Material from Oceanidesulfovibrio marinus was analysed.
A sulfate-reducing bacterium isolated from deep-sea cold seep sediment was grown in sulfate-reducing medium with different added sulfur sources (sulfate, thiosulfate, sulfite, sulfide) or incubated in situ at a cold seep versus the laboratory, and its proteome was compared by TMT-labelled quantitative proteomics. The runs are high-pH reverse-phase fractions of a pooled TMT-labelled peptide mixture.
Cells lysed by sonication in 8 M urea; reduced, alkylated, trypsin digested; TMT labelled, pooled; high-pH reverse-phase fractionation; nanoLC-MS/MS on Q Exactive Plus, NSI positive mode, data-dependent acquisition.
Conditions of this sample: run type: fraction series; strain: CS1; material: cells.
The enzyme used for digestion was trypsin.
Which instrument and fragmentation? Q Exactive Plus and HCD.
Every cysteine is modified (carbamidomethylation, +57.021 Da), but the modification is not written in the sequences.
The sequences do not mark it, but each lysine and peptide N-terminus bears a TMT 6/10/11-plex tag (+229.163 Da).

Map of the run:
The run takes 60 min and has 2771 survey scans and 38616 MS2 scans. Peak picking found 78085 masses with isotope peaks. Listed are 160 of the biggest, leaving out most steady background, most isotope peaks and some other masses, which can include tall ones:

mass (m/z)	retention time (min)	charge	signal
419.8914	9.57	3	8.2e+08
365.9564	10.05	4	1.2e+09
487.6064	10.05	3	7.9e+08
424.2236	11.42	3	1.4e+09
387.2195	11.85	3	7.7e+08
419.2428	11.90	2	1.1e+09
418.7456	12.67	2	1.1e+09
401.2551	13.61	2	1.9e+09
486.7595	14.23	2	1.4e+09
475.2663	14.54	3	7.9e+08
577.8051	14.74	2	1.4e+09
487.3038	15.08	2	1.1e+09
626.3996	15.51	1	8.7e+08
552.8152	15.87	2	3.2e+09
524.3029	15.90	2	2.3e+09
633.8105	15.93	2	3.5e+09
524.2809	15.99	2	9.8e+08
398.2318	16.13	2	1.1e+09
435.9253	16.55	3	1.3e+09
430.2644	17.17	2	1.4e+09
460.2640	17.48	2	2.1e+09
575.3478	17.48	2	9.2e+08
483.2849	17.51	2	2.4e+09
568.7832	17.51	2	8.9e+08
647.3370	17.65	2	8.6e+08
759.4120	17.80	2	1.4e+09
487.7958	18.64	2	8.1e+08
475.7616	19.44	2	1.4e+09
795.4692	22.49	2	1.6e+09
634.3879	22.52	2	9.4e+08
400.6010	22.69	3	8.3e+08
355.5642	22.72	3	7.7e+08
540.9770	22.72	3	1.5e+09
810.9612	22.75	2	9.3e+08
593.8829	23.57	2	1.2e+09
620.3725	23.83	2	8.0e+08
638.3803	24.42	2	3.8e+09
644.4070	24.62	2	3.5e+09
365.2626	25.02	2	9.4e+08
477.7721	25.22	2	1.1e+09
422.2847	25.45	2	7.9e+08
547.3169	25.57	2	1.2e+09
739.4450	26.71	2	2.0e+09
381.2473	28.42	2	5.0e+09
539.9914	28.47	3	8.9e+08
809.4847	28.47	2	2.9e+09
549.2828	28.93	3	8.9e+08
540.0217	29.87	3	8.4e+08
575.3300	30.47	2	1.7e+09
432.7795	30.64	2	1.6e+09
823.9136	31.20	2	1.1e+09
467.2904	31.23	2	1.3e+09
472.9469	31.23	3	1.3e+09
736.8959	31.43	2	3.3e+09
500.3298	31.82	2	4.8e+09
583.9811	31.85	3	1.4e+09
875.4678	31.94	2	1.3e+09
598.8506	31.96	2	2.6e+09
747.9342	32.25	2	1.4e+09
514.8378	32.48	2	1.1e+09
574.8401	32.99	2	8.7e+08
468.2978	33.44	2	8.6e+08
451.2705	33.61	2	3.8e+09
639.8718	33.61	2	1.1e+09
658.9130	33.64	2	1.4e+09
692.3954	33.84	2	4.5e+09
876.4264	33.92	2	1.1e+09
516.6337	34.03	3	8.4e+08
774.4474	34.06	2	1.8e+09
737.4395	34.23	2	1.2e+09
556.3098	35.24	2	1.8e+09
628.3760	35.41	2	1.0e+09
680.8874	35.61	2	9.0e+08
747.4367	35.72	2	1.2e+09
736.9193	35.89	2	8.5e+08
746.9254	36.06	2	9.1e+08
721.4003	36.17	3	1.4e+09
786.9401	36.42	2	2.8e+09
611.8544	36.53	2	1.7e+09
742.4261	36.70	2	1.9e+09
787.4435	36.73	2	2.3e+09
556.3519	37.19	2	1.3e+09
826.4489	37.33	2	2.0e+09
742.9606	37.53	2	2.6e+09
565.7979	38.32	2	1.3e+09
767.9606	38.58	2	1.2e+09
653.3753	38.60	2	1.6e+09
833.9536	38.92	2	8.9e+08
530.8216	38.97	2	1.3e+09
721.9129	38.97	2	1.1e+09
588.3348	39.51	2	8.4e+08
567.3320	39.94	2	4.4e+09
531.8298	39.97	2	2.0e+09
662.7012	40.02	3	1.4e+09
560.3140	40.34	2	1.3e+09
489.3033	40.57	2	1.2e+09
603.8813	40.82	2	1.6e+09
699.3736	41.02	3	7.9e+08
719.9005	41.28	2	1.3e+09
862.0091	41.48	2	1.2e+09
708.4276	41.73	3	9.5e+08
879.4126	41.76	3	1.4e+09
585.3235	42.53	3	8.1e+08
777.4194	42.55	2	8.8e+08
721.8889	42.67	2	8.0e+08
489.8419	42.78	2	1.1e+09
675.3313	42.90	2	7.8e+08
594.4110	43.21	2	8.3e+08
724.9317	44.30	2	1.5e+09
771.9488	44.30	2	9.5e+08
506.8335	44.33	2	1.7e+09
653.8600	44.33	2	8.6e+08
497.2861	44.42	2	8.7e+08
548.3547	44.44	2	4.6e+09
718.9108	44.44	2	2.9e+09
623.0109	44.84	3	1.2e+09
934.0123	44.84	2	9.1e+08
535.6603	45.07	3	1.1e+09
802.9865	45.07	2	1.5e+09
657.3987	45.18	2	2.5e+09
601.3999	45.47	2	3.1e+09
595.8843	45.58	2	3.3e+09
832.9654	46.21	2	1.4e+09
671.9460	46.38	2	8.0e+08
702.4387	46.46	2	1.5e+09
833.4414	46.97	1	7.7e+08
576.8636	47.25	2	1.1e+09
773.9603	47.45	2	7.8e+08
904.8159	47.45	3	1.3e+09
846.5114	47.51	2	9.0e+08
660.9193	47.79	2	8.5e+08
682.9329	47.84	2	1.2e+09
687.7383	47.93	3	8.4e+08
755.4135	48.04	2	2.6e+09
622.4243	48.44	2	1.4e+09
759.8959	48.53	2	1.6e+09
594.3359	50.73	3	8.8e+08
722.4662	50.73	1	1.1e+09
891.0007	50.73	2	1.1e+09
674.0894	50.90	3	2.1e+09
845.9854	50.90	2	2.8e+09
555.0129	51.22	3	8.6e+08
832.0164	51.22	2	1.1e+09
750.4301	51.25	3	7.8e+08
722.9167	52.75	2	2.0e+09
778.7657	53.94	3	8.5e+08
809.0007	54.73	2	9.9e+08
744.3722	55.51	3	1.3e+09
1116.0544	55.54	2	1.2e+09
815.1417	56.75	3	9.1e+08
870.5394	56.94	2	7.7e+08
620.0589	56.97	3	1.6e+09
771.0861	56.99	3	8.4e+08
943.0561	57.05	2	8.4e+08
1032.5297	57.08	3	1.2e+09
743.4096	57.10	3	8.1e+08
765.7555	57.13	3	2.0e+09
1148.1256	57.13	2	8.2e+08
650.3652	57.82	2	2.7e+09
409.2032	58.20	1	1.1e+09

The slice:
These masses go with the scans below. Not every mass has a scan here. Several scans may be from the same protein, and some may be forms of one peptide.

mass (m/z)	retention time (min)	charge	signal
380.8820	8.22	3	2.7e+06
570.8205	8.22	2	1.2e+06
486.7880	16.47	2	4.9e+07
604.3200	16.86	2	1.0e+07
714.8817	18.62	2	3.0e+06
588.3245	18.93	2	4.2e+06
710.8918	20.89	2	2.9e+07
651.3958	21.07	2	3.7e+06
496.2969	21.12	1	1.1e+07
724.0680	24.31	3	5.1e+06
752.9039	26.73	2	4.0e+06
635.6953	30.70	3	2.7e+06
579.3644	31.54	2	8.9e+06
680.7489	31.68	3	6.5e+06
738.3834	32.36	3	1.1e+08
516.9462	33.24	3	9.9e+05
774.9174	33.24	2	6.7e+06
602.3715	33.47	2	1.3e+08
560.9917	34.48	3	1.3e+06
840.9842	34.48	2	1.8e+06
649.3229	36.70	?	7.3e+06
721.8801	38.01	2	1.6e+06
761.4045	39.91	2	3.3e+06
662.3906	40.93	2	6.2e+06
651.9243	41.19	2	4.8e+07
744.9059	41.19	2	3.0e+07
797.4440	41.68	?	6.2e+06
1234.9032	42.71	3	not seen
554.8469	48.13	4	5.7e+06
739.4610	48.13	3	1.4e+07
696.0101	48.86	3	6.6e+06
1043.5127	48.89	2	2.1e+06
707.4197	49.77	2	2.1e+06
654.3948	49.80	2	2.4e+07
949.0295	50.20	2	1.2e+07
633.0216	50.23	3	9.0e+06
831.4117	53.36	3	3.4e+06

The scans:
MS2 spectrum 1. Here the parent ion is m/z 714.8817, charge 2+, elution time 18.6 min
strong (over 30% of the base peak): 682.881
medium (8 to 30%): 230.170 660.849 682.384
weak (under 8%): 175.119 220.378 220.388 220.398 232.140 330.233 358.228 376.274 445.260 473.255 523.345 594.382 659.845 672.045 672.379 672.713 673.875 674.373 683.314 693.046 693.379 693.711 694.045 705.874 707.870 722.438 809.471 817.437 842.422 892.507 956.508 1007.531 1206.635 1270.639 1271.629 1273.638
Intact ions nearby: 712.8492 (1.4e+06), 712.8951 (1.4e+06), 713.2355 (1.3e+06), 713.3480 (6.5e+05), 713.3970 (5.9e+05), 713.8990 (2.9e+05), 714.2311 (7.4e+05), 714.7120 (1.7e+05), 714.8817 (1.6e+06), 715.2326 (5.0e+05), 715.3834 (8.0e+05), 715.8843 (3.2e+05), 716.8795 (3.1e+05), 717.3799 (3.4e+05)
Matched peaks:
mz,ion
230.170,whole tag
330.233,a1
358.228,b1
376.274,y1
445.260,a2
473.255,b2
523.345,y2
594.382,y3
682.881,p-CH4SO++
705.874,p-H2O++
722.438,y4
809.471,y5
842.422,b6-CH4SO
892.507,y6-CH4SO
956.508,y6
1007.531,y7-CH4SO
Likeliest peptide: QDM(ox)SQAFK
Probability correct: 90%
Next best: -
Source protein: Phosphate uptake regulator PhoU (DQK91_12530, A0A6P1ZI39)

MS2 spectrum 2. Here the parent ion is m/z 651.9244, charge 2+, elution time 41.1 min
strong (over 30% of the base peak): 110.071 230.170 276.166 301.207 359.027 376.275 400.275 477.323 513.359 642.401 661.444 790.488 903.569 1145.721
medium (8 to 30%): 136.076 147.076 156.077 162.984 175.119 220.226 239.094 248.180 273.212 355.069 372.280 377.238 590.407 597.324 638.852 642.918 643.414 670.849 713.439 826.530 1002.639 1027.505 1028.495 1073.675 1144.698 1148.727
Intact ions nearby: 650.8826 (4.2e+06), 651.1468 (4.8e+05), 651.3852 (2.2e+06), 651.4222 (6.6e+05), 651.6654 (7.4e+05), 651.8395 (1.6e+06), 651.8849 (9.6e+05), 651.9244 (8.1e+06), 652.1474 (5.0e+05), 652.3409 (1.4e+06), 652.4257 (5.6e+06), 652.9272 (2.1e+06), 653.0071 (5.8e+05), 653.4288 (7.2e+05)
Matched peaks:
mz,ion
230.170,whole tag
273.212,a1
301.207,b1
376.275,y1
477.323,y2
513.359,b3
590.407,y3
642.918,p-H2O++
643.414,p-NH3++
713.439,b5
790.488,y5
826.530,b6
1002.639,y7
Likeliest peptide: ALVAELTK
Probability correct: 15%
Next best: AVLALETK (10%); ALVALETK (5%)

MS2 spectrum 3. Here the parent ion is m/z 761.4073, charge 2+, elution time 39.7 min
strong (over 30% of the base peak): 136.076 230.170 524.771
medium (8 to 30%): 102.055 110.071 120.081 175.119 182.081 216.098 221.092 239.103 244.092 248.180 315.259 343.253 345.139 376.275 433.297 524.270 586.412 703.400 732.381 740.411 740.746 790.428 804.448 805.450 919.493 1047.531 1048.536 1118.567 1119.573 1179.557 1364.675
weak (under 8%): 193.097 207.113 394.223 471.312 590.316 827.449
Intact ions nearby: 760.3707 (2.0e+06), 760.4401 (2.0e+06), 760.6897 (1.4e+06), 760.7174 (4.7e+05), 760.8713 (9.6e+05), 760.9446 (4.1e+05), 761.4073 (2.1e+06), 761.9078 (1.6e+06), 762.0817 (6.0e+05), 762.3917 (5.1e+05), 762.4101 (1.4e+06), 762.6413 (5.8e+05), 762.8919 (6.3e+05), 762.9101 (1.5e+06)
Matched peaks:
mz,ion
120.081,imm(F)
175.119,y1
230.170,whole tag
315.259,a1
343.253,b1
471.312,b3
732.381,y7
790.428,b6
1179.557,y12
Likeliest peptide: LGAFGDGGAVLCR
Probability correct: 70%
Next best: -
Source protein: DegT/DnrJ/EryC1/StrS family aminotransferase (E8L03_14870, A0ABX6NJ23), if the peptide is right

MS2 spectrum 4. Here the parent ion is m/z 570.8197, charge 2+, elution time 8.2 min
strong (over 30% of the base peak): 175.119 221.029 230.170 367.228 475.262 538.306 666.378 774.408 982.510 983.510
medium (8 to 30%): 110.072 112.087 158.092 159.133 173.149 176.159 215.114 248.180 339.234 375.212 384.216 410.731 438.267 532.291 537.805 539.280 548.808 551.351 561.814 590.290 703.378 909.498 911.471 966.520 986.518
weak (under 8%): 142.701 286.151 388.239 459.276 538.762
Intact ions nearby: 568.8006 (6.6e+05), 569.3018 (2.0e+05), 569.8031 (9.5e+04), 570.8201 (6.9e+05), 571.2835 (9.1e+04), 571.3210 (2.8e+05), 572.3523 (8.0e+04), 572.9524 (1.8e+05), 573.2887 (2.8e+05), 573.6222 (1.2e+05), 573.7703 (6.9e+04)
Matched peaks:
mz,ion
110.072,imm(H)
112.087,imm(R-NH3)
158.092,y1-NH3
175.119,y1
215.114,y2-NH3
230.170,whole tag
286.151,y3-NH3
339.234,a1
367.228,b1
375.212,b5-H2O++
384.216,b5++
410.731,b6-H2O++
438.267,b2
475.262,y5
551.351,b3
561.814,p-H2O++
590.290,y6
666.378,b4
703.378,y7
774.408,y8
909.498,b7
966.520,b8
Likeliest peptide: HALDTAAGR
Probability correct: 99%
Next best: -
Source protein: histidine kinase (E8L03_00020, A0ABX6N9W6)

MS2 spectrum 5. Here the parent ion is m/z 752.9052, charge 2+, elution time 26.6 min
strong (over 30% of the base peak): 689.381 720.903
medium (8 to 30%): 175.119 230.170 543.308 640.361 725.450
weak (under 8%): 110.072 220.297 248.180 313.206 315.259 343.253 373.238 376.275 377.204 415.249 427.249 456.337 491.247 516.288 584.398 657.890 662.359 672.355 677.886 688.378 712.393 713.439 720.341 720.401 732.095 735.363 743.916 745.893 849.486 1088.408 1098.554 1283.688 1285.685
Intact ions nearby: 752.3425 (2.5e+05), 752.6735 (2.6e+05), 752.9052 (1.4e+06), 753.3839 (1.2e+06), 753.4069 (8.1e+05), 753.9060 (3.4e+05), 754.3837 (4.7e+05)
Matched peaks:
mz,ion
175.119,y1
230.170,whole tag
315.259,a1
343.253,b1
456.337,b2
516.288,y4
584.398,b3
713.439,b4
720.903,p-CH4SO++
1098.554,y9-CH4SO
Likeliest peptide: LLQEM(ox)ENINR
Probability correct: 90%
Next best: -
Source protein: Phosphate uptake regulator PhoU (DQK91_12530, A0A6P1ZI39)

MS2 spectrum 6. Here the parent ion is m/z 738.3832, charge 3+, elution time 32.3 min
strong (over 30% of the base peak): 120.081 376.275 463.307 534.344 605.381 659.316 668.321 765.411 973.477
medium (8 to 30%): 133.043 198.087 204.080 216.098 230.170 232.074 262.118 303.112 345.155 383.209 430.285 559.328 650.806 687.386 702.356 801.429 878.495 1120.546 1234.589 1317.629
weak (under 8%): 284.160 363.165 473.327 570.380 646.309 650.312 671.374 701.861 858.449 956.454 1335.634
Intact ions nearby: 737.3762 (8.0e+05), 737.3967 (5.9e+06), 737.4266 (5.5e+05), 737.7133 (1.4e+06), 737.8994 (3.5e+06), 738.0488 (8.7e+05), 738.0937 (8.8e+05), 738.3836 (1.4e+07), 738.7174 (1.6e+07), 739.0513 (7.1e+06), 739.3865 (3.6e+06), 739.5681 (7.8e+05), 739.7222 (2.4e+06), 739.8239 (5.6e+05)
Matched peaks:
mz,ion
133.043,imm(C(cam))
230.170,whole tag
671.374,b4
Likeliest peptide: ACPIIIEDCAQAHGASLR selected as M+2
Probability correct: 60%
Next best: -
Source protein: DegT/DnrJ/EryC1/StrS family aminotransferase (E8L03_14870, A0ABX6NJ23), if the peptide is right

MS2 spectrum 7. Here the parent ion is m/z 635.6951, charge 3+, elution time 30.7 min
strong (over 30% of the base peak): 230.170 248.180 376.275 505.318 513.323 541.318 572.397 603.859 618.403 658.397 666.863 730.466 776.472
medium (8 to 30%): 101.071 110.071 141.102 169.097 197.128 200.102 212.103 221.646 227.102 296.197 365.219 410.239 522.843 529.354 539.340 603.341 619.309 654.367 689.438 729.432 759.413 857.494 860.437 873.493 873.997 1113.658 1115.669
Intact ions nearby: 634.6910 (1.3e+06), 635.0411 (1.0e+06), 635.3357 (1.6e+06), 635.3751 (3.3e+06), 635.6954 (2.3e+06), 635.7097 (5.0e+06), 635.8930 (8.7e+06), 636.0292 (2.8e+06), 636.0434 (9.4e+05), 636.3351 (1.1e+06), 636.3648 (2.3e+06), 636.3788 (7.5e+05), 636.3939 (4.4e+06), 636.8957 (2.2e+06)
Matched peaks:
mz,ion
101.071,imm(Q)
230.170,whole tag
376.275,y1
505.318,y2
529.354,b3
618.403,y3
658.397,b4
689.438,y4
729.432,b5
776.472,y5
857.494,b6
Likeliest peptide: SVLEAQSGQSALEK
Probability correct: 99%
Next best: -
Source protein: EAL domain-containing protein (E8L03_16040, A0ABX6NKX1)

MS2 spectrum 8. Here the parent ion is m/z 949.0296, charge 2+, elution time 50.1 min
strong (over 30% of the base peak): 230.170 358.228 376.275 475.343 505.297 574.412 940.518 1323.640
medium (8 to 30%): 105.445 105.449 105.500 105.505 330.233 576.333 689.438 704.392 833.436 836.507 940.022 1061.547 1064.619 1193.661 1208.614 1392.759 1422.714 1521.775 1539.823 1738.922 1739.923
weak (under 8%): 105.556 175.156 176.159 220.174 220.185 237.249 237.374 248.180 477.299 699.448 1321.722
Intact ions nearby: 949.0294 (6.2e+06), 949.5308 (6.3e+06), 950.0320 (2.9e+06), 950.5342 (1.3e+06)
Matched peaks:
mz,ion
230.170,whole tag
330.233,a1
358.228,b1
376.275,y1
475.343,y2
477.299,a2
505.297,b2
574.412,y3
576.333,b3
689.438,y4
704.392,b4
833.436,b5
836.507,y5
940.022,p-H2O++
940.518,p-NH3++
1061.547,b7
1064.619,y7
1193.661,y8
1208.614,b8
1321.722,y9
1323.640,b9
1392.759,y10
1422.714,b10
1521.775,b11
1539.823,y11
Likeliest peptide: QFAQEDLFDVVK
Probability correct: 99%
Next best: -
Source protein: EAL domain-containing protein (E8L03_16040, A0ABX6NKX1)

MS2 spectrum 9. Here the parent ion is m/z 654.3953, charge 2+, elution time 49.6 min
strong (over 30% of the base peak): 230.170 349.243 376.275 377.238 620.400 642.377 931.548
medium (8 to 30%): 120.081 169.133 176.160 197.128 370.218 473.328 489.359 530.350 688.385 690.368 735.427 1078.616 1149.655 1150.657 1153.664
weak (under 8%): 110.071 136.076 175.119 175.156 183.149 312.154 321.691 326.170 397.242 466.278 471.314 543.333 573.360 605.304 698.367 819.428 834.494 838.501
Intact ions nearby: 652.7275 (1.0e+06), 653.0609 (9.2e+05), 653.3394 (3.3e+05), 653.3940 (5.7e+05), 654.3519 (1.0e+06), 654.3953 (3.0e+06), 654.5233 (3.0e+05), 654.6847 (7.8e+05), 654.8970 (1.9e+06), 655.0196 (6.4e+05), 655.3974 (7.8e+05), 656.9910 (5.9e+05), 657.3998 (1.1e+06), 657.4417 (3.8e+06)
Matched peaks:
mz,ion
120.081,imm(F)
169.133,int PV-CO
197.128,int PV
230.170,whole tag
312.154,int PVD
349.243,a1
376.275,y1
377.238,b1
466.278,y6++
489.359,y2
573.360,b3
620.400,y3
688.385,b4
735.427,y4
819.428,b5
834.494,y5
931.548,y6
Likeliest peptide: FPVDMLK
Probability correct: 99%
Next best: -
Source protein: EAL domain-containing protein (E8L03_16040, A0ABX6NKX1)

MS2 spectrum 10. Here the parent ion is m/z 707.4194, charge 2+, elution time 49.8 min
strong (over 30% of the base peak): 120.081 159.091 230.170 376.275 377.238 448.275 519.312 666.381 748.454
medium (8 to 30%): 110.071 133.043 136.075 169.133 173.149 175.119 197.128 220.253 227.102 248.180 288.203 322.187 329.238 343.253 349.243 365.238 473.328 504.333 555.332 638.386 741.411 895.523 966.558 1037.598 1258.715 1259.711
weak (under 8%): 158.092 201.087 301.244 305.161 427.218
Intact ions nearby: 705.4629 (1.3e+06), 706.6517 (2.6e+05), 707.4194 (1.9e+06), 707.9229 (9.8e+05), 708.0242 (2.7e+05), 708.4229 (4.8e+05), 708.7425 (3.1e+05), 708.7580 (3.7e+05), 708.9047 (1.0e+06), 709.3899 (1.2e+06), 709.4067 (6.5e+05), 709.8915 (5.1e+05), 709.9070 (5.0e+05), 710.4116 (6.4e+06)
Matched peaks:
mz,ion
120.081,imm(F)
230.170,whole tag
349.243,a1
376.275,y1
377.238,b1
448.275,b2
504.333,y2
519.312,b3
638.386,a4
666.381,b4
748.454,y4
895.523,y5
966.558,y6
1037.598,y7
Likeliest peptide: FAAFPFQK
Probability correct: 99%
Next best: -
Source protein: HlyD family type I secretion periplasmic adaptor subunit (DQK91_20990, A0A6P1ZAA8)

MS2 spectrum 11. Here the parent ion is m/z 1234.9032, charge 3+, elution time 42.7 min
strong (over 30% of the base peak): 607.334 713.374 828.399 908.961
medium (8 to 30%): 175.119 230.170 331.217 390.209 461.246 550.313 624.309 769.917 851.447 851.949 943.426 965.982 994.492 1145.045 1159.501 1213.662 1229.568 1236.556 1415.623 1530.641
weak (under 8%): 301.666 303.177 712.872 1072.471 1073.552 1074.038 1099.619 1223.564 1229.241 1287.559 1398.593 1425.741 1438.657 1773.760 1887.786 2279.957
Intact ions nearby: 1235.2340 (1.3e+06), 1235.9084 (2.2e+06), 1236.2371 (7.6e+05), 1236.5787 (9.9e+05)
Matched peaks: -
Likeliest peptide: no confident match

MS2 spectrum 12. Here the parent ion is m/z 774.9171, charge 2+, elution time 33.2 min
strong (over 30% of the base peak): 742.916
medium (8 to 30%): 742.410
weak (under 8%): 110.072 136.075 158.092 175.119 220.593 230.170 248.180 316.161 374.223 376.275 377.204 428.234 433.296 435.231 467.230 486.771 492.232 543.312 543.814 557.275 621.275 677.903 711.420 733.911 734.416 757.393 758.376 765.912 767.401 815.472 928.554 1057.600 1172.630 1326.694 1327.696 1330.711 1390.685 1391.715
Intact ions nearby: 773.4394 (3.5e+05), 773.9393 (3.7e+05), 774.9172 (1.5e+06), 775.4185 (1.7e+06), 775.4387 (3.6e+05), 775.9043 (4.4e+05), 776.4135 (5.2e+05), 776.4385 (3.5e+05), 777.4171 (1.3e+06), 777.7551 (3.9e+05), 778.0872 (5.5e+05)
Matched peaks:
mz,ion
158.092,y1-NH3
175.119,y1
230.170,whole tag
316.161,y3-NH3
377.204,b1
428.234,b2-CH4SO
492.232,b2
557.275,b3-CH4SO
621.275,b3
742.916,p-CH4SO++
765.912,p-H2O++
815.472,y8
928.554,y9
1057.600,y10
1172.630,y11
Likeliest peptide: M(ox)DEIQAAVLSAR
Probability correct: 90%
Next best: -
Source protein: DegT/DnrJ/EryC1/StrS family aminotransferase (E8L03_14870, A0ABX6NJ23)

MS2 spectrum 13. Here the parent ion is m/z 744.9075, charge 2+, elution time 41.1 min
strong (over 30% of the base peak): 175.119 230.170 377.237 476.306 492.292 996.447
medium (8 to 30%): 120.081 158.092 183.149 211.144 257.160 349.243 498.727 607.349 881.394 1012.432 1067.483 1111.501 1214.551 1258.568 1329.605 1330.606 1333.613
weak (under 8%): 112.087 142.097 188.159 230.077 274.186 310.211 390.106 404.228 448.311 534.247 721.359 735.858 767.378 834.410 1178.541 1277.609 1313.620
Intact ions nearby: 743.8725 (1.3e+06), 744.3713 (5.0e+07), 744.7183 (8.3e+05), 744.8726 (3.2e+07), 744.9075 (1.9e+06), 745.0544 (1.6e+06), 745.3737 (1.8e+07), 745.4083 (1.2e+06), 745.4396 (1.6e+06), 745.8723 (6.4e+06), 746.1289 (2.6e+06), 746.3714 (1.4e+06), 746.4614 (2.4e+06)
Matched peaks:
mz,ion
112.087,imm(R-NH3)
158.092,y1-NH3
175.119,y1
230.170,whole tag
Likeliest peptide: LLQEMENINR
Probability correct: 60%
Next best: -
Source protein: Phosphate uptake regulator PhoU (DQK91_12530, A0A6P1ZI39), if the peptide is right
Probable second peptide in the scan: FVMCNDAFVR, 2+, precursor 744.37. Ions: y2 274.186, b2 476.306, y4 492.292, b3 607.349, y6 721.359, b4 767.378, y7 881.394, b6 996.447, y8 1012.432, b7 1067.483, y9 1111.501, b8 1214.551, b9 1313.620

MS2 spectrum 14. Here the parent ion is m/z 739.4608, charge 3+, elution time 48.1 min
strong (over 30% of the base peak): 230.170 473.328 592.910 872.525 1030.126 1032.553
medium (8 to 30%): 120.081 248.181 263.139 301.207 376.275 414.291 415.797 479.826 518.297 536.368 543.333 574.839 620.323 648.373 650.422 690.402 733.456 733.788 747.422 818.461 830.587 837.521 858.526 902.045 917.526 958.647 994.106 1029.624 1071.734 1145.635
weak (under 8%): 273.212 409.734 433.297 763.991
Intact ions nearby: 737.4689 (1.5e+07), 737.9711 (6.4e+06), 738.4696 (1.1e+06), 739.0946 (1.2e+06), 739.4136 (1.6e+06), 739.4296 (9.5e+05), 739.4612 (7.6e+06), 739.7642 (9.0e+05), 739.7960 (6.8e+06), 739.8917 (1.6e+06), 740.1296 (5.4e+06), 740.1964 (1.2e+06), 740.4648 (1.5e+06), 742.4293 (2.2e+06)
Matched peaks:
mz,ion
120.081,imm(F)
230.170,whole tag
273.212,a1
301.207,b1
376.275,y1
414.291,b2
415.797,y3++
473.328,y2
479.826,y4++
536.368,y5++
543.333,b3
592.910,y6++
650.422,y7++
690.402,b4
733.456,p-H2O+++
733.788,p-NH3+++
747.422,b5
763.991,y10++
818.461,b6
830.587,y3
837.521,y11++
872.525,b12++
902.045,y12++
917.526,b7
958.647,y4
1032.553,b8
1071.734,y5
1145.635,b9
Likeliest peptide: ALEFGAVDIIQKPK
Probability correct: 99%
Next best: -
Source protein: Protein-glutamate methylesterase/protein-glutamine glutaminase (cheB, A0ABX6NEV8)

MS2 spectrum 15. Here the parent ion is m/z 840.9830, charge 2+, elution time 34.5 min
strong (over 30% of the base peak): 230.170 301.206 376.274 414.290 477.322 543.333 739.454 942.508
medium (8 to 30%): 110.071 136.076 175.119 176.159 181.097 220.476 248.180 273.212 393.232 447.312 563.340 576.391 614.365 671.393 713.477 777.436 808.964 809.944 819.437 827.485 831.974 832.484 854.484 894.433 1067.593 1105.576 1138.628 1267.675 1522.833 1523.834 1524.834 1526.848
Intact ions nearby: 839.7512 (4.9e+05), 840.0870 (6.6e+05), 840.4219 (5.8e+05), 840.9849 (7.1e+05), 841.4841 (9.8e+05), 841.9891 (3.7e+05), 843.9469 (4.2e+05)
Matched peaks:
mz,ion
136.076,imm(Y)
230.170,whole tag
273.212,a1
301.206,b1
376.274,y1
414.290,b2
477.322,y2
543.333,b3
576.391,y3
614.365,b4
671.393,b5
739.454,y4
827.485,b7
831.974,p-H2O++
854.484,y5
942.508,b8
1067.593,y8
1105.576,b9
1138.628,y9
1267.675,y10
Likeliest peptide: ALEAGGVDYVTK
Probability correct: 99%
Next best: -
Source protein: EAL domain-containing protein (E8L03_16040, A0ABX6NKX1)

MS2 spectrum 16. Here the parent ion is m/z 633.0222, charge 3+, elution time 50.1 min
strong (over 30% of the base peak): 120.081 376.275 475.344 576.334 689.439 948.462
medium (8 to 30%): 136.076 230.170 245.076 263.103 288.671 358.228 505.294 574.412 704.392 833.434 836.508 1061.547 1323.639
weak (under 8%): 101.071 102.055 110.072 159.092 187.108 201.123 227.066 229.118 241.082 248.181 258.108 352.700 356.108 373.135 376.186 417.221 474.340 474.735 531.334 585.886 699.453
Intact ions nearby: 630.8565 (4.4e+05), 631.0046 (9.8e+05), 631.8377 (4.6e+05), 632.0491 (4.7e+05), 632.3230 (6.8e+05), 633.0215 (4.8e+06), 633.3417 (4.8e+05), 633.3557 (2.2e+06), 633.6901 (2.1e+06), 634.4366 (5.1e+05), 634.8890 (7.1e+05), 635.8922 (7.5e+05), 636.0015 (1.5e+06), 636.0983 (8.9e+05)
The same neutral mass as scan 8, at another charge and at about the same time. Shared peaks include that scan's b5, b7, b9, y1, y2, y3, y4 and y5.
Matched peaks:
mz,ion
101.071,imm(Q)
102.055,imm(E)
120.081,imm(F)
201.123,int DL-CO
227.066,int ED-H2O
229.118,int DL
230.170,whole tag
245.076,int ED
258.108,int QE
263.103,int FD
358.228,b1
373.135,int QED
376.186,int DLF
376.275,y1
475.344,y2
505.294,b2
574.412,y3
576.334,b3
689.439,y4
704.392,b4
833.434,b5
836.508,y5
948.462,b6
1061.547,b7
1323.639,b9
Likeliest peptide: QFAQEDLFDVVK
Probability correct: 99%
Next best: -
Source protein: EAL domain-containing protein (E8L03_16040, A0ABX6NKX1)

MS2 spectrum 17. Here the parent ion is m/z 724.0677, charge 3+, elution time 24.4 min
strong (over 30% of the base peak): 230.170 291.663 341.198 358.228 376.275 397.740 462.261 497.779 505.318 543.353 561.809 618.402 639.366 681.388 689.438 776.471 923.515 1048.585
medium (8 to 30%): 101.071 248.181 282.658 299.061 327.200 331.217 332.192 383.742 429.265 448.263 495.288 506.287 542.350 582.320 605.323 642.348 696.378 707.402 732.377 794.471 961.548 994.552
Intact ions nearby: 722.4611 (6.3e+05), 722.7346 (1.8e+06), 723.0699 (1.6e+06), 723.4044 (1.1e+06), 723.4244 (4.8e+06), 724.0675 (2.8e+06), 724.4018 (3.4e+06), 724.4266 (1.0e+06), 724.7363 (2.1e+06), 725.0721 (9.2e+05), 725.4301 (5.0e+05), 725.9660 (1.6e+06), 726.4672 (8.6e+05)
Relative to scan 7, this peptide measures about 265.12 Da heavier. Shared peaks include scan 7's y1, y2, y3, y4 and y5. Moved by the same mass: scan 7's b3 to 794.471 (b6 here), b4 to 923.515 (b7 here), b5 to 994.552 (b8 here).
Matched peaks:
mz,ion
101.071,imm(Q)
230.170,whole tag
282.658,b4-H2O++
291.663,b4++
332.192,b5-H2O++
341.198,b5++
358.228,b2
376.275,y1
397.740,b6++
462.261,b7++
495.288,b3
497.779,b8++
505.318,y2
561.809,b9++
582.320,b4
605.323,b10++
618.402,y3
681.388,b5
689.438,y4
732.377,b13-H2O++
776.471,y5
794.471,b6
923.515,b7
961.548,y7
994.552,b8
1048.585,y8
Likeliest peptide: AGHSVLEAQSGQSALEK
Probability correct: 99%
Next best: -
Source protein: EAL domain-containing protein (E8L03_16040, A0ABX6NKX1)

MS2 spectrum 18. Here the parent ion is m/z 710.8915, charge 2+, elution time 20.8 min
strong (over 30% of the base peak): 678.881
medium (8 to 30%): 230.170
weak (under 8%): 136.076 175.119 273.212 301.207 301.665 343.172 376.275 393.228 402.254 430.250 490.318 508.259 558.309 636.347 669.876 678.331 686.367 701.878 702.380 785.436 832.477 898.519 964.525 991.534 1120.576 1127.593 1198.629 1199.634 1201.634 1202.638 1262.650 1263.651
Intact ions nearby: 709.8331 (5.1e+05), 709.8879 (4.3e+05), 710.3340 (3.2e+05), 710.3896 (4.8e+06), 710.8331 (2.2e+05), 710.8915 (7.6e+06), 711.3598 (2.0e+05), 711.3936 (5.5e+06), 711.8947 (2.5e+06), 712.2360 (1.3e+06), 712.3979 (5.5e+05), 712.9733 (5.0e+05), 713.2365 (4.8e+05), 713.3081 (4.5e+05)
Matched peaks:
mz,ion
136.076,imm(Y)
175.119,y1
230.170,whole tag
273.212,a1
301.207,b1
343.172,y3-NH3
402.254,a2
430.250,b2
558.309,b3
636.347,y5
686.367,b4
702.380,p-NH3++
785.436,b5
898.519,b6
991.534,y8
1120.576,y9
Likeliest peptide: AEQQVLYNAR
Probability correct: 99%
Next best: -
Source protein: EAL domain-containing protein (E8L03_16040, A0ABX6NKX1)

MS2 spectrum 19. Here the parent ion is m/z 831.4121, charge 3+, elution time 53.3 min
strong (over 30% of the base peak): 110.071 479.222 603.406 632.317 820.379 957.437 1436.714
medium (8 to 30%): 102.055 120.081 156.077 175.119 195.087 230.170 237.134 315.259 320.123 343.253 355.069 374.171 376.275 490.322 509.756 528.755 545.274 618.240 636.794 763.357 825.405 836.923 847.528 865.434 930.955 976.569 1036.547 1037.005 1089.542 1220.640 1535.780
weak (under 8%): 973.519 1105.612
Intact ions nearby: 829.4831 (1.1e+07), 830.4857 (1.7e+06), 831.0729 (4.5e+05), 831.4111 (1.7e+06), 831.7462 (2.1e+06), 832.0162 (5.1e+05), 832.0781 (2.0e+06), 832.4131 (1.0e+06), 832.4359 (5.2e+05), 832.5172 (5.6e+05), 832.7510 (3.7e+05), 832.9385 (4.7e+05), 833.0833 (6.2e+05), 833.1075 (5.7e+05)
Matched peaks:
mz,ion
102.055,imm(E)
110.071,imm(H)
120.081,imm(F)
175.119,y1
195.087,int HG
230.170,whole tag
237.134,int VH
315.259,a1
343.253,b1
374.171,int PFE
479.222,y8++
490.322,b2
528.755,y9++
603.406,b3
618.240,int PFEED
632.317,y5
636.794,y11++
763.357,y6
820.379,y7
825.405,p-H2O+++
836.923,b12++
847.528,b5
865.434,b13++
930.955,b14++
957.437,y8
976.569,b6
1105.612,b7
1220.640,b8
1436.714,b10
1535.780,b11
Likeliest peptide: LFLPFEEDTDVHGMPLCSR
Probability correct: 99%
Next best: -
Source protein: histidine kinase (E8L03_00020, A0ABX6N9W6)

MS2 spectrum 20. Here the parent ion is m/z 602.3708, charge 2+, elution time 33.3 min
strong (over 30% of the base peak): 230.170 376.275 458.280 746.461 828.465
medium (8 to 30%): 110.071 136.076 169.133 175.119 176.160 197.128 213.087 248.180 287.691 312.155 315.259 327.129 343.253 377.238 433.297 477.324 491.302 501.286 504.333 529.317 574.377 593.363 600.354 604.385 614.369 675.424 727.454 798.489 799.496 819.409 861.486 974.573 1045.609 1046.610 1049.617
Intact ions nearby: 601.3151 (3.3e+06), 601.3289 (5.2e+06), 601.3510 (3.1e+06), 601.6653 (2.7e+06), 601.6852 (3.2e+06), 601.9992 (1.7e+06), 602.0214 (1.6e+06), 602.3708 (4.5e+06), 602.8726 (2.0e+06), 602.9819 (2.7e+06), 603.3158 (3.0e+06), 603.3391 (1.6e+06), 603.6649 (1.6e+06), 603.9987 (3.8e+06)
Matched peaks:
mz,ion
230.170,whole tag
315.259,a1
343.253,b1
376.275,y1
458.280,b2
491.302,y2
529.317,b3
593.363,p-H2O++
600.354,b4
604.385,y3
675.424,y4
746.461,y5
828.465,b6
861.486,y6
Likeliest peptide: LDAALDK
Probability correct: 99%
Next best: -
Source protein: Uncharacterized protein (E8L03_02615, A0ABX6NE63)

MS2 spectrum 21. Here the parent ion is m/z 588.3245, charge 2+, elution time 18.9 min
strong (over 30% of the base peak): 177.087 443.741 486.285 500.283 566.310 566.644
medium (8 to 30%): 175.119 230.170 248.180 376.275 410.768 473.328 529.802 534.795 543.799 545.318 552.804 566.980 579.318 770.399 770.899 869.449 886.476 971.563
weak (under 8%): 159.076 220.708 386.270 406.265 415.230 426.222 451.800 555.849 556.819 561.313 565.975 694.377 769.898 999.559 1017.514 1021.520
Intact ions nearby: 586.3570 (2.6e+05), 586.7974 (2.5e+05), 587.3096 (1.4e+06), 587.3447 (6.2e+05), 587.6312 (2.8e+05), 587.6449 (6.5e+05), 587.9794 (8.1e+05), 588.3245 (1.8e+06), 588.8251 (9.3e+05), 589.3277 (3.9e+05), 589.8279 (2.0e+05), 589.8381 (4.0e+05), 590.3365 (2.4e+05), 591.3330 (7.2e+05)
Matched peaks:
mz,ion
159.076,y2-H2O
177.087,y2
230.170,whole tag
386.270,b1
415.230,b6++
443.741,b7++
500.283,b8++
534.795,b9-H2O++
543.799,b9++
579.318,p-H2O++
869.449,b7-NH3
886.476,b7
971.563,a8
999.559,b8
Likeliest peptide: RAPMGSGISA
Probability correct: 99%
Next best: -
Source protein: histidine kinase (E8L03_00020, A0ABX6N9W6)

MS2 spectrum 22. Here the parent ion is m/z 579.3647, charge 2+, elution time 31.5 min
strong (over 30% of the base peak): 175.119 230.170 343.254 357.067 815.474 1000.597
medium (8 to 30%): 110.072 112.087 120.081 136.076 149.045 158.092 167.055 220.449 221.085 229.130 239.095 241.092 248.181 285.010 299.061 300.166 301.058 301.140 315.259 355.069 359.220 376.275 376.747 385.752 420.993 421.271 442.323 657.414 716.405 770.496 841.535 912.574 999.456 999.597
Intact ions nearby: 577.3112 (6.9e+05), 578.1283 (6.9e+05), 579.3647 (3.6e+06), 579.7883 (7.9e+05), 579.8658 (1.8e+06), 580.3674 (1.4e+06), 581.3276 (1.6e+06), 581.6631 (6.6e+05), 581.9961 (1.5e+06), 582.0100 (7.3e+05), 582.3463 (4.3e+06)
Matched peaks:
mz,ion
112.087,imm(R-NH3)
158.092,y1-NH3
175.119,y1
229.130,y2-NH3
230.170,whole tag
300.166,y3-NH3
315.259,a1
343.254,b1
442.323,b2
657.414,b4
716.405,y7
770.496,b5
815.474,y8
841.535,b6
912.574,b7
Likeliest peptide: IVQSLAAAR
Probability correct: 99%
Next best: -
Source protein: Sigma-54-dependent Fis family transcriptional regulator (DQK91_12275, A0A6P1ZGN0)

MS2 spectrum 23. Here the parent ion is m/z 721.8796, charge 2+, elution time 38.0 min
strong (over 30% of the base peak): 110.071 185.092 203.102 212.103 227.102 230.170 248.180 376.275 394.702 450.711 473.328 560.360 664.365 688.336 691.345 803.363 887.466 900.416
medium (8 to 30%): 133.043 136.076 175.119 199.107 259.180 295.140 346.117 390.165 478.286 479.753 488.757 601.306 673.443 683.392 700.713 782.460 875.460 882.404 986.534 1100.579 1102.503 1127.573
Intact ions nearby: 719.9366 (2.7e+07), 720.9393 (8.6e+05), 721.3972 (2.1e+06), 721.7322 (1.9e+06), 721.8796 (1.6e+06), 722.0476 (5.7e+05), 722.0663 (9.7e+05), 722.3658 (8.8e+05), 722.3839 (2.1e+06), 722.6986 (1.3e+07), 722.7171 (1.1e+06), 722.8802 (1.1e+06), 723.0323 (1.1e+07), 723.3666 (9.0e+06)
Matched peaks:
mz,ion
133.043,imm(C(cam))
185.092,y2-H2O
203.102,y2
230.170,whole tag
683.392,b4
782.460,b5
1127.573,b8
Likeliest peptide: DLPQVCGQLPS
Probability correct: 70%
Next best: -
Source protein: DegT/DnrJ/EryC1/StrS family aminotransferase (E8L03_14870, A0ABX6NJ23), if the peptide is right

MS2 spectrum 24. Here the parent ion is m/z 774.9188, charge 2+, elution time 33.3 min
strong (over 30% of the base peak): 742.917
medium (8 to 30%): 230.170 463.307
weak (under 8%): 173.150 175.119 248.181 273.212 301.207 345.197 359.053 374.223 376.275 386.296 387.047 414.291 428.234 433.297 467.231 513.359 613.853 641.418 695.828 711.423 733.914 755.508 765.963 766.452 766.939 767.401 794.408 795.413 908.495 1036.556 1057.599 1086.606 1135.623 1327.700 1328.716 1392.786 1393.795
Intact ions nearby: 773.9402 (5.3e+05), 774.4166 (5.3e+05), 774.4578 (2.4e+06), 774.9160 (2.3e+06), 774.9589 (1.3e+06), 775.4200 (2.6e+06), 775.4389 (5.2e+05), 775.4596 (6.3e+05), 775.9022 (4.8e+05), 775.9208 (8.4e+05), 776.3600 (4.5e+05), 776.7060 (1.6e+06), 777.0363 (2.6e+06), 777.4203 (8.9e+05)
Matched peaks:
mz,ion
175.119,y1
230.170,whole tag
428.234,b2-CH4SO
742.917,p-CH4SO++
1057.599,y10
Likeliest peptide: M(ox)DEIQAAVLSAR
Probability correct: 60%
Next best: -
Source protein: DegT/DnrJ/EryC1/StrS family aminotransferase (E8L03_14870, A0ABX6NJ23), if the peptide is right

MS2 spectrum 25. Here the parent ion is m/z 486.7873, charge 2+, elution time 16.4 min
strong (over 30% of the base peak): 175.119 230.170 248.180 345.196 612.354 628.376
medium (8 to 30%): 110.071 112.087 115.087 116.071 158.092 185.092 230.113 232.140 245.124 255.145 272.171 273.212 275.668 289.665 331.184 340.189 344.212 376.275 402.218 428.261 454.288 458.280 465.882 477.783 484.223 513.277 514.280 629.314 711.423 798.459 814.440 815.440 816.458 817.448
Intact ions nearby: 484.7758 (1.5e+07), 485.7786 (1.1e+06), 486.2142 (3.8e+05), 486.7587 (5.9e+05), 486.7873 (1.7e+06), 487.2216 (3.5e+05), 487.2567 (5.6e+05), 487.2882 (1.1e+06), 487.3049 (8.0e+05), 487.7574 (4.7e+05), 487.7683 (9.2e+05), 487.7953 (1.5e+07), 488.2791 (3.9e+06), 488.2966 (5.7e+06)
Matched peaks:
mz,ion
112.087,imm(R-NH3)
158.092,y1-NH3
175.119,y1
230.170,whole tag
245.124,y2-NH3
345.196,b1
402.218,b2
477.783,p-H2O++
612.354,b4
628.376,y6
711.423,b5
798.459,b6
Likeliest peptide: DGPLVSR
Probability correct: 98%
Next best: -
Source protein: Protein-glutamate methylesterase/protein-glutamine glutaminase (cheB, A0ABX6NEV8)

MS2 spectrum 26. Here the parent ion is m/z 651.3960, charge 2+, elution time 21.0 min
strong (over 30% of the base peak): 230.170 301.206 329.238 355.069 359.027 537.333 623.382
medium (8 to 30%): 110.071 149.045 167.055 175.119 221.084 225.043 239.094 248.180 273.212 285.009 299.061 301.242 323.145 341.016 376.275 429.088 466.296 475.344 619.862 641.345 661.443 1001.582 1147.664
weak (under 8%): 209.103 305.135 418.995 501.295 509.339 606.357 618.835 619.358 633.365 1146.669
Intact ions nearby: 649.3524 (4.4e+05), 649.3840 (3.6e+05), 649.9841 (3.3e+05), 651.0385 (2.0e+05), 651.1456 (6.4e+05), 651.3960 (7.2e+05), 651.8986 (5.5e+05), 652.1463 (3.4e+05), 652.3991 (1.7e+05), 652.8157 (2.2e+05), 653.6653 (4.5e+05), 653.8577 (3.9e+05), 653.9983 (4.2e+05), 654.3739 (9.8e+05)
Matched peaks:
mz,ion
230.170,whole tag
273.212,a1
301.206,b1
376.275,y1
475.344,y2
501.295,y7++
641.345,b4
661.443,y4
1001.582,y7
Likeliest peptide: APQDSVVK
Probability correct: 98%
Next best: -
Source protein: HlyD family type I secretion periplasmic adaptor subunit (DQK91_20990, A0A6P1ZAA8)

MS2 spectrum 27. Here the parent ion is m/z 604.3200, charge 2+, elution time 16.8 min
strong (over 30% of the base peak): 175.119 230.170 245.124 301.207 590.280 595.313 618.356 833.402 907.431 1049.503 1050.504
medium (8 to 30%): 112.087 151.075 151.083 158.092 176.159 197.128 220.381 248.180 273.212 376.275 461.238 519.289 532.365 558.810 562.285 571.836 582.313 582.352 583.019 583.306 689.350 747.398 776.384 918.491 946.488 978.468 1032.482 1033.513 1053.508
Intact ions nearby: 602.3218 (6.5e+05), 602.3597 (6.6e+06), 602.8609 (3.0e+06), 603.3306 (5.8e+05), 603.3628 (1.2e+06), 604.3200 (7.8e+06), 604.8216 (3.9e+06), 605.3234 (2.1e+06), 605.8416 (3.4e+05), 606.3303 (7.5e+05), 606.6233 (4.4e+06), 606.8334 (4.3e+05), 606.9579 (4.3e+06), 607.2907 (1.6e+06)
Matched peaks:
mz,ion
112.087,imm(R-NH3)
158.092,y1-NH3
175.119,y1
230.170,whole tag
245.124,y2-NH3
273.212,a1
301.207,b1
461.238,b2
519.289,y5
562.285,a3
590.280,b3
595.313,p-H2O++
618.356,y6
689.350,b4
747.398,y7
776.384,b5
833.402,b6
907.431,y8
918.491,a7
946.488,b7
1033.513,b8
Likeliest peptide: ACEVSGLSR
Probability correct: 99%
Next best: -
Source protein: Sigma-54-dependent Fis family transcriptional regulator (DQK91_12275, A0A6P1ZGN0)

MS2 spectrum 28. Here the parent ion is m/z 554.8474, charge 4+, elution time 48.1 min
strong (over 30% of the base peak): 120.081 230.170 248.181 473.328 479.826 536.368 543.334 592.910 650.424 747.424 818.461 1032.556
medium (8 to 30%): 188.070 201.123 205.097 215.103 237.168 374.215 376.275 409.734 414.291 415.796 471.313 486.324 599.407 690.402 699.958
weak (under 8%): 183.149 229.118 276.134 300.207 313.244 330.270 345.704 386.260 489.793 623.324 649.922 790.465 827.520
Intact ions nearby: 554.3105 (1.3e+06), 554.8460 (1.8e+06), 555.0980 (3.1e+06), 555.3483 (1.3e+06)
The same neutral mass as scan 14, at another charge and at about the same time. Shared peaks include scan 14's b8, y1, y2, y3++, y4++, y5++, y6++ and y7++.
Matched peaks:
mz,ion
120.081,imm(F)
201.123,int DI-CO
205.097,int FG
215.103,int VD
229.118,int DI
230.170,whole tag
237.168,y2++
276.134,int FGA
376.275,y1
414.291,b2
415.796,y3++
471.313,y4-NH3++
473.328,y2
479.826,y4++
486.324,int QK
536.368,y5++
543.334,b3
592.910,y6++
599.407,int IQK
650.424,y7++
690.402,b4
699.958,y8++
747.424,b5
790.465,a6
818.461,b6
1032.556,b8
Likeliest peptide: ALEFGAVDIIQKPK
Probability correct: 99%
Next best: -
Source protein: Protein-glutamate methylesterase/protein-glutamine glutaminase (cheB, A0ABX6NEV8)

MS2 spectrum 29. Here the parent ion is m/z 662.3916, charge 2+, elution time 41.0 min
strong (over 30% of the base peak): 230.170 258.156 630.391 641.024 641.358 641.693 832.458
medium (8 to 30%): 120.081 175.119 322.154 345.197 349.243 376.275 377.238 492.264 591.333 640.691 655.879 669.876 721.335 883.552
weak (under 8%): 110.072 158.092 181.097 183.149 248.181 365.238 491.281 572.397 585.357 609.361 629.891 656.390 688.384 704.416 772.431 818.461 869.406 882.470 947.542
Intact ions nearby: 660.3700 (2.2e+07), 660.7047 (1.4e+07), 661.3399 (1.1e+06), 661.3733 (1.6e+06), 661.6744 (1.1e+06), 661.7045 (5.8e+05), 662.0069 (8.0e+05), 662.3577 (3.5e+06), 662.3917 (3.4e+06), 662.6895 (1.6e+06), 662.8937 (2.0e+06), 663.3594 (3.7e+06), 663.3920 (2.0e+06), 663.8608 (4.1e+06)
Against scan 9, this peptide measures about 15.99 Da heavier. Recurring here: that scan's b1, b4 and y1. Moved by the same mass: that scan's y6 to 947.542.
Matched peaks:
mz,ion
120.081,imm(F)
230.170,whole tag
349.243,a1
376.275,y1
377.238,b1
572.397,y3-CH4SO
630.391,p-CH4SO++
688.384,b4
947.542,y6
Likeliest peptide: FPVDM(ox)LK
Probability correct: 90%
Next best: -
Source protein: EAL domain-containing protein (E8L03_16040, A0ABX6NKX1)

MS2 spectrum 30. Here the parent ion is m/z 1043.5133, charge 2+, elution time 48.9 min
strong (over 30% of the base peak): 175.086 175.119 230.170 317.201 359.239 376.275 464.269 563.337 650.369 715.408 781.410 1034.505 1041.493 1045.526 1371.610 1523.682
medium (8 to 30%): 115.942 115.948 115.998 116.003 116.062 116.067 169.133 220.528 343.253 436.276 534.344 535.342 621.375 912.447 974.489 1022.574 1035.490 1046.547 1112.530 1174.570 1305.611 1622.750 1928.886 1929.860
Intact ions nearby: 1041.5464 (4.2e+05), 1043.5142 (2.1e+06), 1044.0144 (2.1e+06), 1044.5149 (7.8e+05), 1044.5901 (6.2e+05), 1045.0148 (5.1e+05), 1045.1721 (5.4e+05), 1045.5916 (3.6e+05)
Matched peaks:
mz,ion
175.119,y1
230.170,whole tag
317.201,b1
359.239,y3
436.276,a2
464.269,b2
535.342,a3
563.337,b3
650.369,b4
715.408,y6
781.410,b5
912.447,b6
974.489,y9
1034.505,p-H2O++
1041.493,b7
1045.526,y10
1112.530,b8
1174.570,y11
1305.611,y12
1371.610,b11
1523.682,y14
1622.750,y15
Likeliest peptide: SFVSMMEAGSDNLEIAR
Probability correct: 99%
Next best: -
Source protein: EAL domain-containing protein (E8L03_16040, A0ABX6NKX1)

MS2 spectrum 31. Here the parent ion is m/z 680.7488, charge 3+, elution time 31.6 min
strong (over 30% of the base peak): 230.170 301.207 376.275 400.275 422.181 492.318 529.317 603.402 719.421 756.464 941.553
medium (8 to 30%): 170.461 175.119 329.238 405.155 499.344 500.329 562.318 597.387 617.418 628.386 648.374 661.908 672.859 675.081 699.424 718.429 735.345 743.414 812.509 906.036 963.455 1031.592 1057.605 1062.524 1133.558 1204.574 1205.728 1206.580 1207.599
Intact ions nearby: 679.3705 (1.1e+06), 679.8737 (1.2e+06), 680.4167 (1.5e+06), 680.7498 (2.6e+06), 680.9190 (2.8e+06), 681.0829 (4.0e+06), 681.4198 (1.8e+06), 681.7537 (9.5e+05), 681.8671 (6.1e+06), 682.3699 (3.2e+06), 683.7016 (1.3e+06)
Matched peaks:
mz,ion
230.170,whole tag
376.275,y1
400.275,b2
492.318,b5++
529.317,b3
597.387,b7++
603.402,y4
661.908,b8++
699.424,y9-NH3++
718.429,y5
719.421,b9++
756.464,y10++
1057.605,y8
Likeliest peptide: GLEPKPIEN(deam)GAVK
Probability correct: 99%
Next best: -
Source protein: Uncharacterized protein (E8L03_02615, A0ABX6NE63)

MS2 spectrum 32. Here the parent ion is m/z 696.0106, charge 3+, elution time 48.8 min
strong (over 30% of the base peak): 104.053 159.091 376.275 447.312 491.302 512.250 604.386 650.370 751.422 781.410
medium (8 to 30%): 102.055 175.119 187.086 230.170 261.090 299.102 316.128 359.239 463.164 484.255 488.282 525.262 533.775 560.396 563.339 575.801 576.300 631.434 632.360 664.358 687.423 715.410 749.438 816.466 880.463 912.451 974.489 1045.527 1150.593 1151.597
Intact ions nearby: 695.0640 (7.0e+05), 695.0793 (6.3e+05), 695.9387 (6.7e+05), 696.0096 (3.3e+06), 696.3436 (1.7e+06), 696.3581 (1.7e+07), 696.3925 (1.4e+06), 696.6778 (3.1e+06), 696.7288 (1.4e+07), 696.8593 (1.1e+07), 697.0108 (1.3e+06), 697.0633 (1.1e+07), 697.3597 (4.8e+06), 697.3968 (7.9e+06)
The same neutral mass as scan 30, at another charge and at about the same time. Shared peaks include scan 30's b4, b5, b6, y1, y3, y6, y9 and y10.
Matched peaks:
mz,ion
102.055,imm(E)
104.053,imm(M)
175.119,y1
230.170,whole tag
359.239,y3
463.164,int MMEA
488.282,y4
563.339,b3
632.360,b4-H2O
650.370,b4
715.410,y6
781.410,b5
912.451,b6
974.489,y9
1045.527,y10
Likeliest peptide: SFVSMMEAGSDNLEIAR
Probability correct: 99%
Next best: -
Source protein: EAL domain-containing protein (E8L03_16040, A0ABX6NKX1)

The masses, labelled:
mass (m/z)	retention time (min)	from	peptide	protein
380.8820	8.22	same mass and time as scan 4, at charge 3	HALDTAAGR	histidine kinase (A0ABX6N9W6)
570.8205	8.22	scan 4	HALDTAAGR	histidine kinase (A0ABX6N9W6)
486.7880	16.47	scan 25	DGPLVSR	cheB
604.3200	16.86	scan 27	ACEVSGLSR	Sigma-54-dependent Fis family transcriptional regulator (A0A6P1ZGN0)
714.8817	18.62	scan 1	QDM(ox)SQAFK	Phosphate uptake regulator PhoU (A0A6P1ZI39)
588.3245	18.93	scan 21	RAPMGSGISA	histidine kinase (A0ABX6N9W6)
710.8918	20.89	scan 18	AEQQVLYNAR	EAL domain-containing protein (A0ABX6NKX1)
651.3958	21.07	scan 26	APQDSVVK	HlyD family type I secretion periplasmic adaptor subunit (A0A6P1ZAA8)
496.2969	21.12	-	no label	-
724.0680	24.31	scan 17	AGHSVLEAQSGQSALEK	EAL domain-containing protein (A0ABX6NKX1)
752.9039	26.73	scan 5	LLQEM(ox)ENINR	Phosphate uptake regulator PhoU (A0A6P1ZI39)
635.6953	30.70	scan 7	SVLEAQSGQSALEK	EAL domain-containing protein (A0ABX6NKX1)
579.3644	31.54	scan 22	IVQSLAAAR	Sigma-54-dependent Fis family transcriptional regulator (A0A6P1ZGN0)
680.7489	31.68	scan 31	GLEPKPIEN(deam)GAVK	Uncharacterized protein (A0ABX6NE63)
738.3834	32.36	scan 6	ACPIIIEDCAQAHGASLR selected as M+2 (uncertain)	DegT/DnrJ/EryC1/StrS family aminotransferase (A0ABX6NJ23), if the peptide is right
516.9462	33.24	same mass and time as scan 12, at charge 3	M(ox)DEIQAAVLSAR	DegT/DnrJ/EryC1/StrS family aminotransferase (A0ABX6NJ23)
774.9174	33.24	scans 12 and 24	M(ox)DEIQAAVLSAR	DegT/DnrJ/EryC1/StrS family aminotransferase (A0ABX6NJ23)
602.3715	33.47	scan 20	LDAALDK	Uncharacterized protein (A0ABX6NE63)
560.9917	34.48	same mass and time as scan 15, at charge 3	ALEAGGVDYVTK	EAL domain-containing protein (A0ABX6NKX1)
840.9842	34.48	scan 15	ALEAGGVDYVTK	EAL domain-containing protein (A0ABX6NKX1)
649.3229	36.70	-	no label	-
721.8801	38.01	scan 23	DLPQVCGQLPS (uncertain)	DegT/DnrJ/EryC1/StrS family aminotransferase (A0ABX6NJ23), if the peptide is right
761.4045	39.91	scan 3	LGAFGDGGAVLCR (uncertain)	DegT/DnrJ/EryC1/StrS family aminotransferase (A0ABX6NJ23), if the peptide is right
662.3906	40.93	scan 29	FPVDM(ox)LK	EAL domain-containing protein (A0ABX6NKX1)
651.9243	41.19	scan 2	ALVAELTK (only a guess)	-
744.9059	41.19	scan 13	LLQEMENINR (uncertain)	Phosphate uptake regulator PhoU (A0A6P1ZI39), if the peptide is right
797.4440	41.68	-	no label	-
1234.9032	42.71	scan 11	no label	-
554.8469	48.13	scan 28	ALEFGAVDIIQKPK	cheB
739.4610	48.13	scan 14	ALEFGAVDIIQKPK	cheB
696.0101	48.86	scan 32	SFVSMMEAGSDNLEIAR	EAL domain-containing protein (A0ABX6NKX1)
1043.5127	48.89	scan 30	SFVSMMEAGSDNLEIAR	EAL domain-containing protein (A0ABX6NKX1)
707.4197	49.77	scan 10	FAAFPFQK	HlyD family type I secretion periplasmic adaptor subunit (A0A6P1ZAA8)
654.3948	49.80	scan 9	FPVDMLK	EAL domain-containing protein (A0ABX6NKX1)
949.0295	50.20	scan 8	QFAQEDLFDVVK	EAL domain-containing protein (A0ABX6NKX1)
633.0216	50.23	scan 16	QFAQEDLFDVVK	EAL domain-containing protein (A0ABX6NKX1)
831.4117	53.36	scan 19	LFLPFEEDTDVHGMPLCSR	histidine kinase (A0ABX6N9W6)

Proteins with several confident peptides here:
- Scans 1 and 5: 2 peptides of Phosphate uptake regulator PhoU (DQK91_12530, A0A6P1ZI39). These scans cover residues 141-148 and 292-301 of its 568 residues. Scan 13 may belong here too.
- Scans 4, 19 and 21: 3 peptides of histidine kinase (E8L03_00020, A0ABX6N9W6). These scans cover residues 462-480, 686-694 and 698-707 of its 707 residues.
- Scans 7, 8, 9, 15, 16, 17, 18, 29, 30 and 32: 7 peptides of EAL domain-containing protein (E8L03_16040, A0ABX6NKX1). These scans cover residues 70-86, 138-149, 479-488, 759-770, 831-837 and 841-857 of its 920 residues.
- Scans 10 and 26: 2 peptides of HlyD family type I secretion periplasmic adaptor subunit (DQK91_20990, A0A6P1ZAA8). These scans cover residues 296-303 and 354-361 of its 456 residues.
- Scans 14, 25 and 28: 2 peptides of Protein-glutamate methylesterase/protein-glutamine glutaminase (cheB, A0ABX6NEV8). These scans cover residues 99-112 and 264-270 of its 359 residues.
- Scans 20 and 31: 2 peptides of Uncharacterized protein (E8L03_02615, A0ABX6NE63). These scans cover residues 171-177 and 239-251 of its 287 residues.
- Scans 22 and 27: 2 peptides of Sigma-54-dependent Fis family transcriptional regulator (DQK91_12275, A0A6P1ZGN0). These scans cover residues 29-37 and 445-453 of its 473 residues.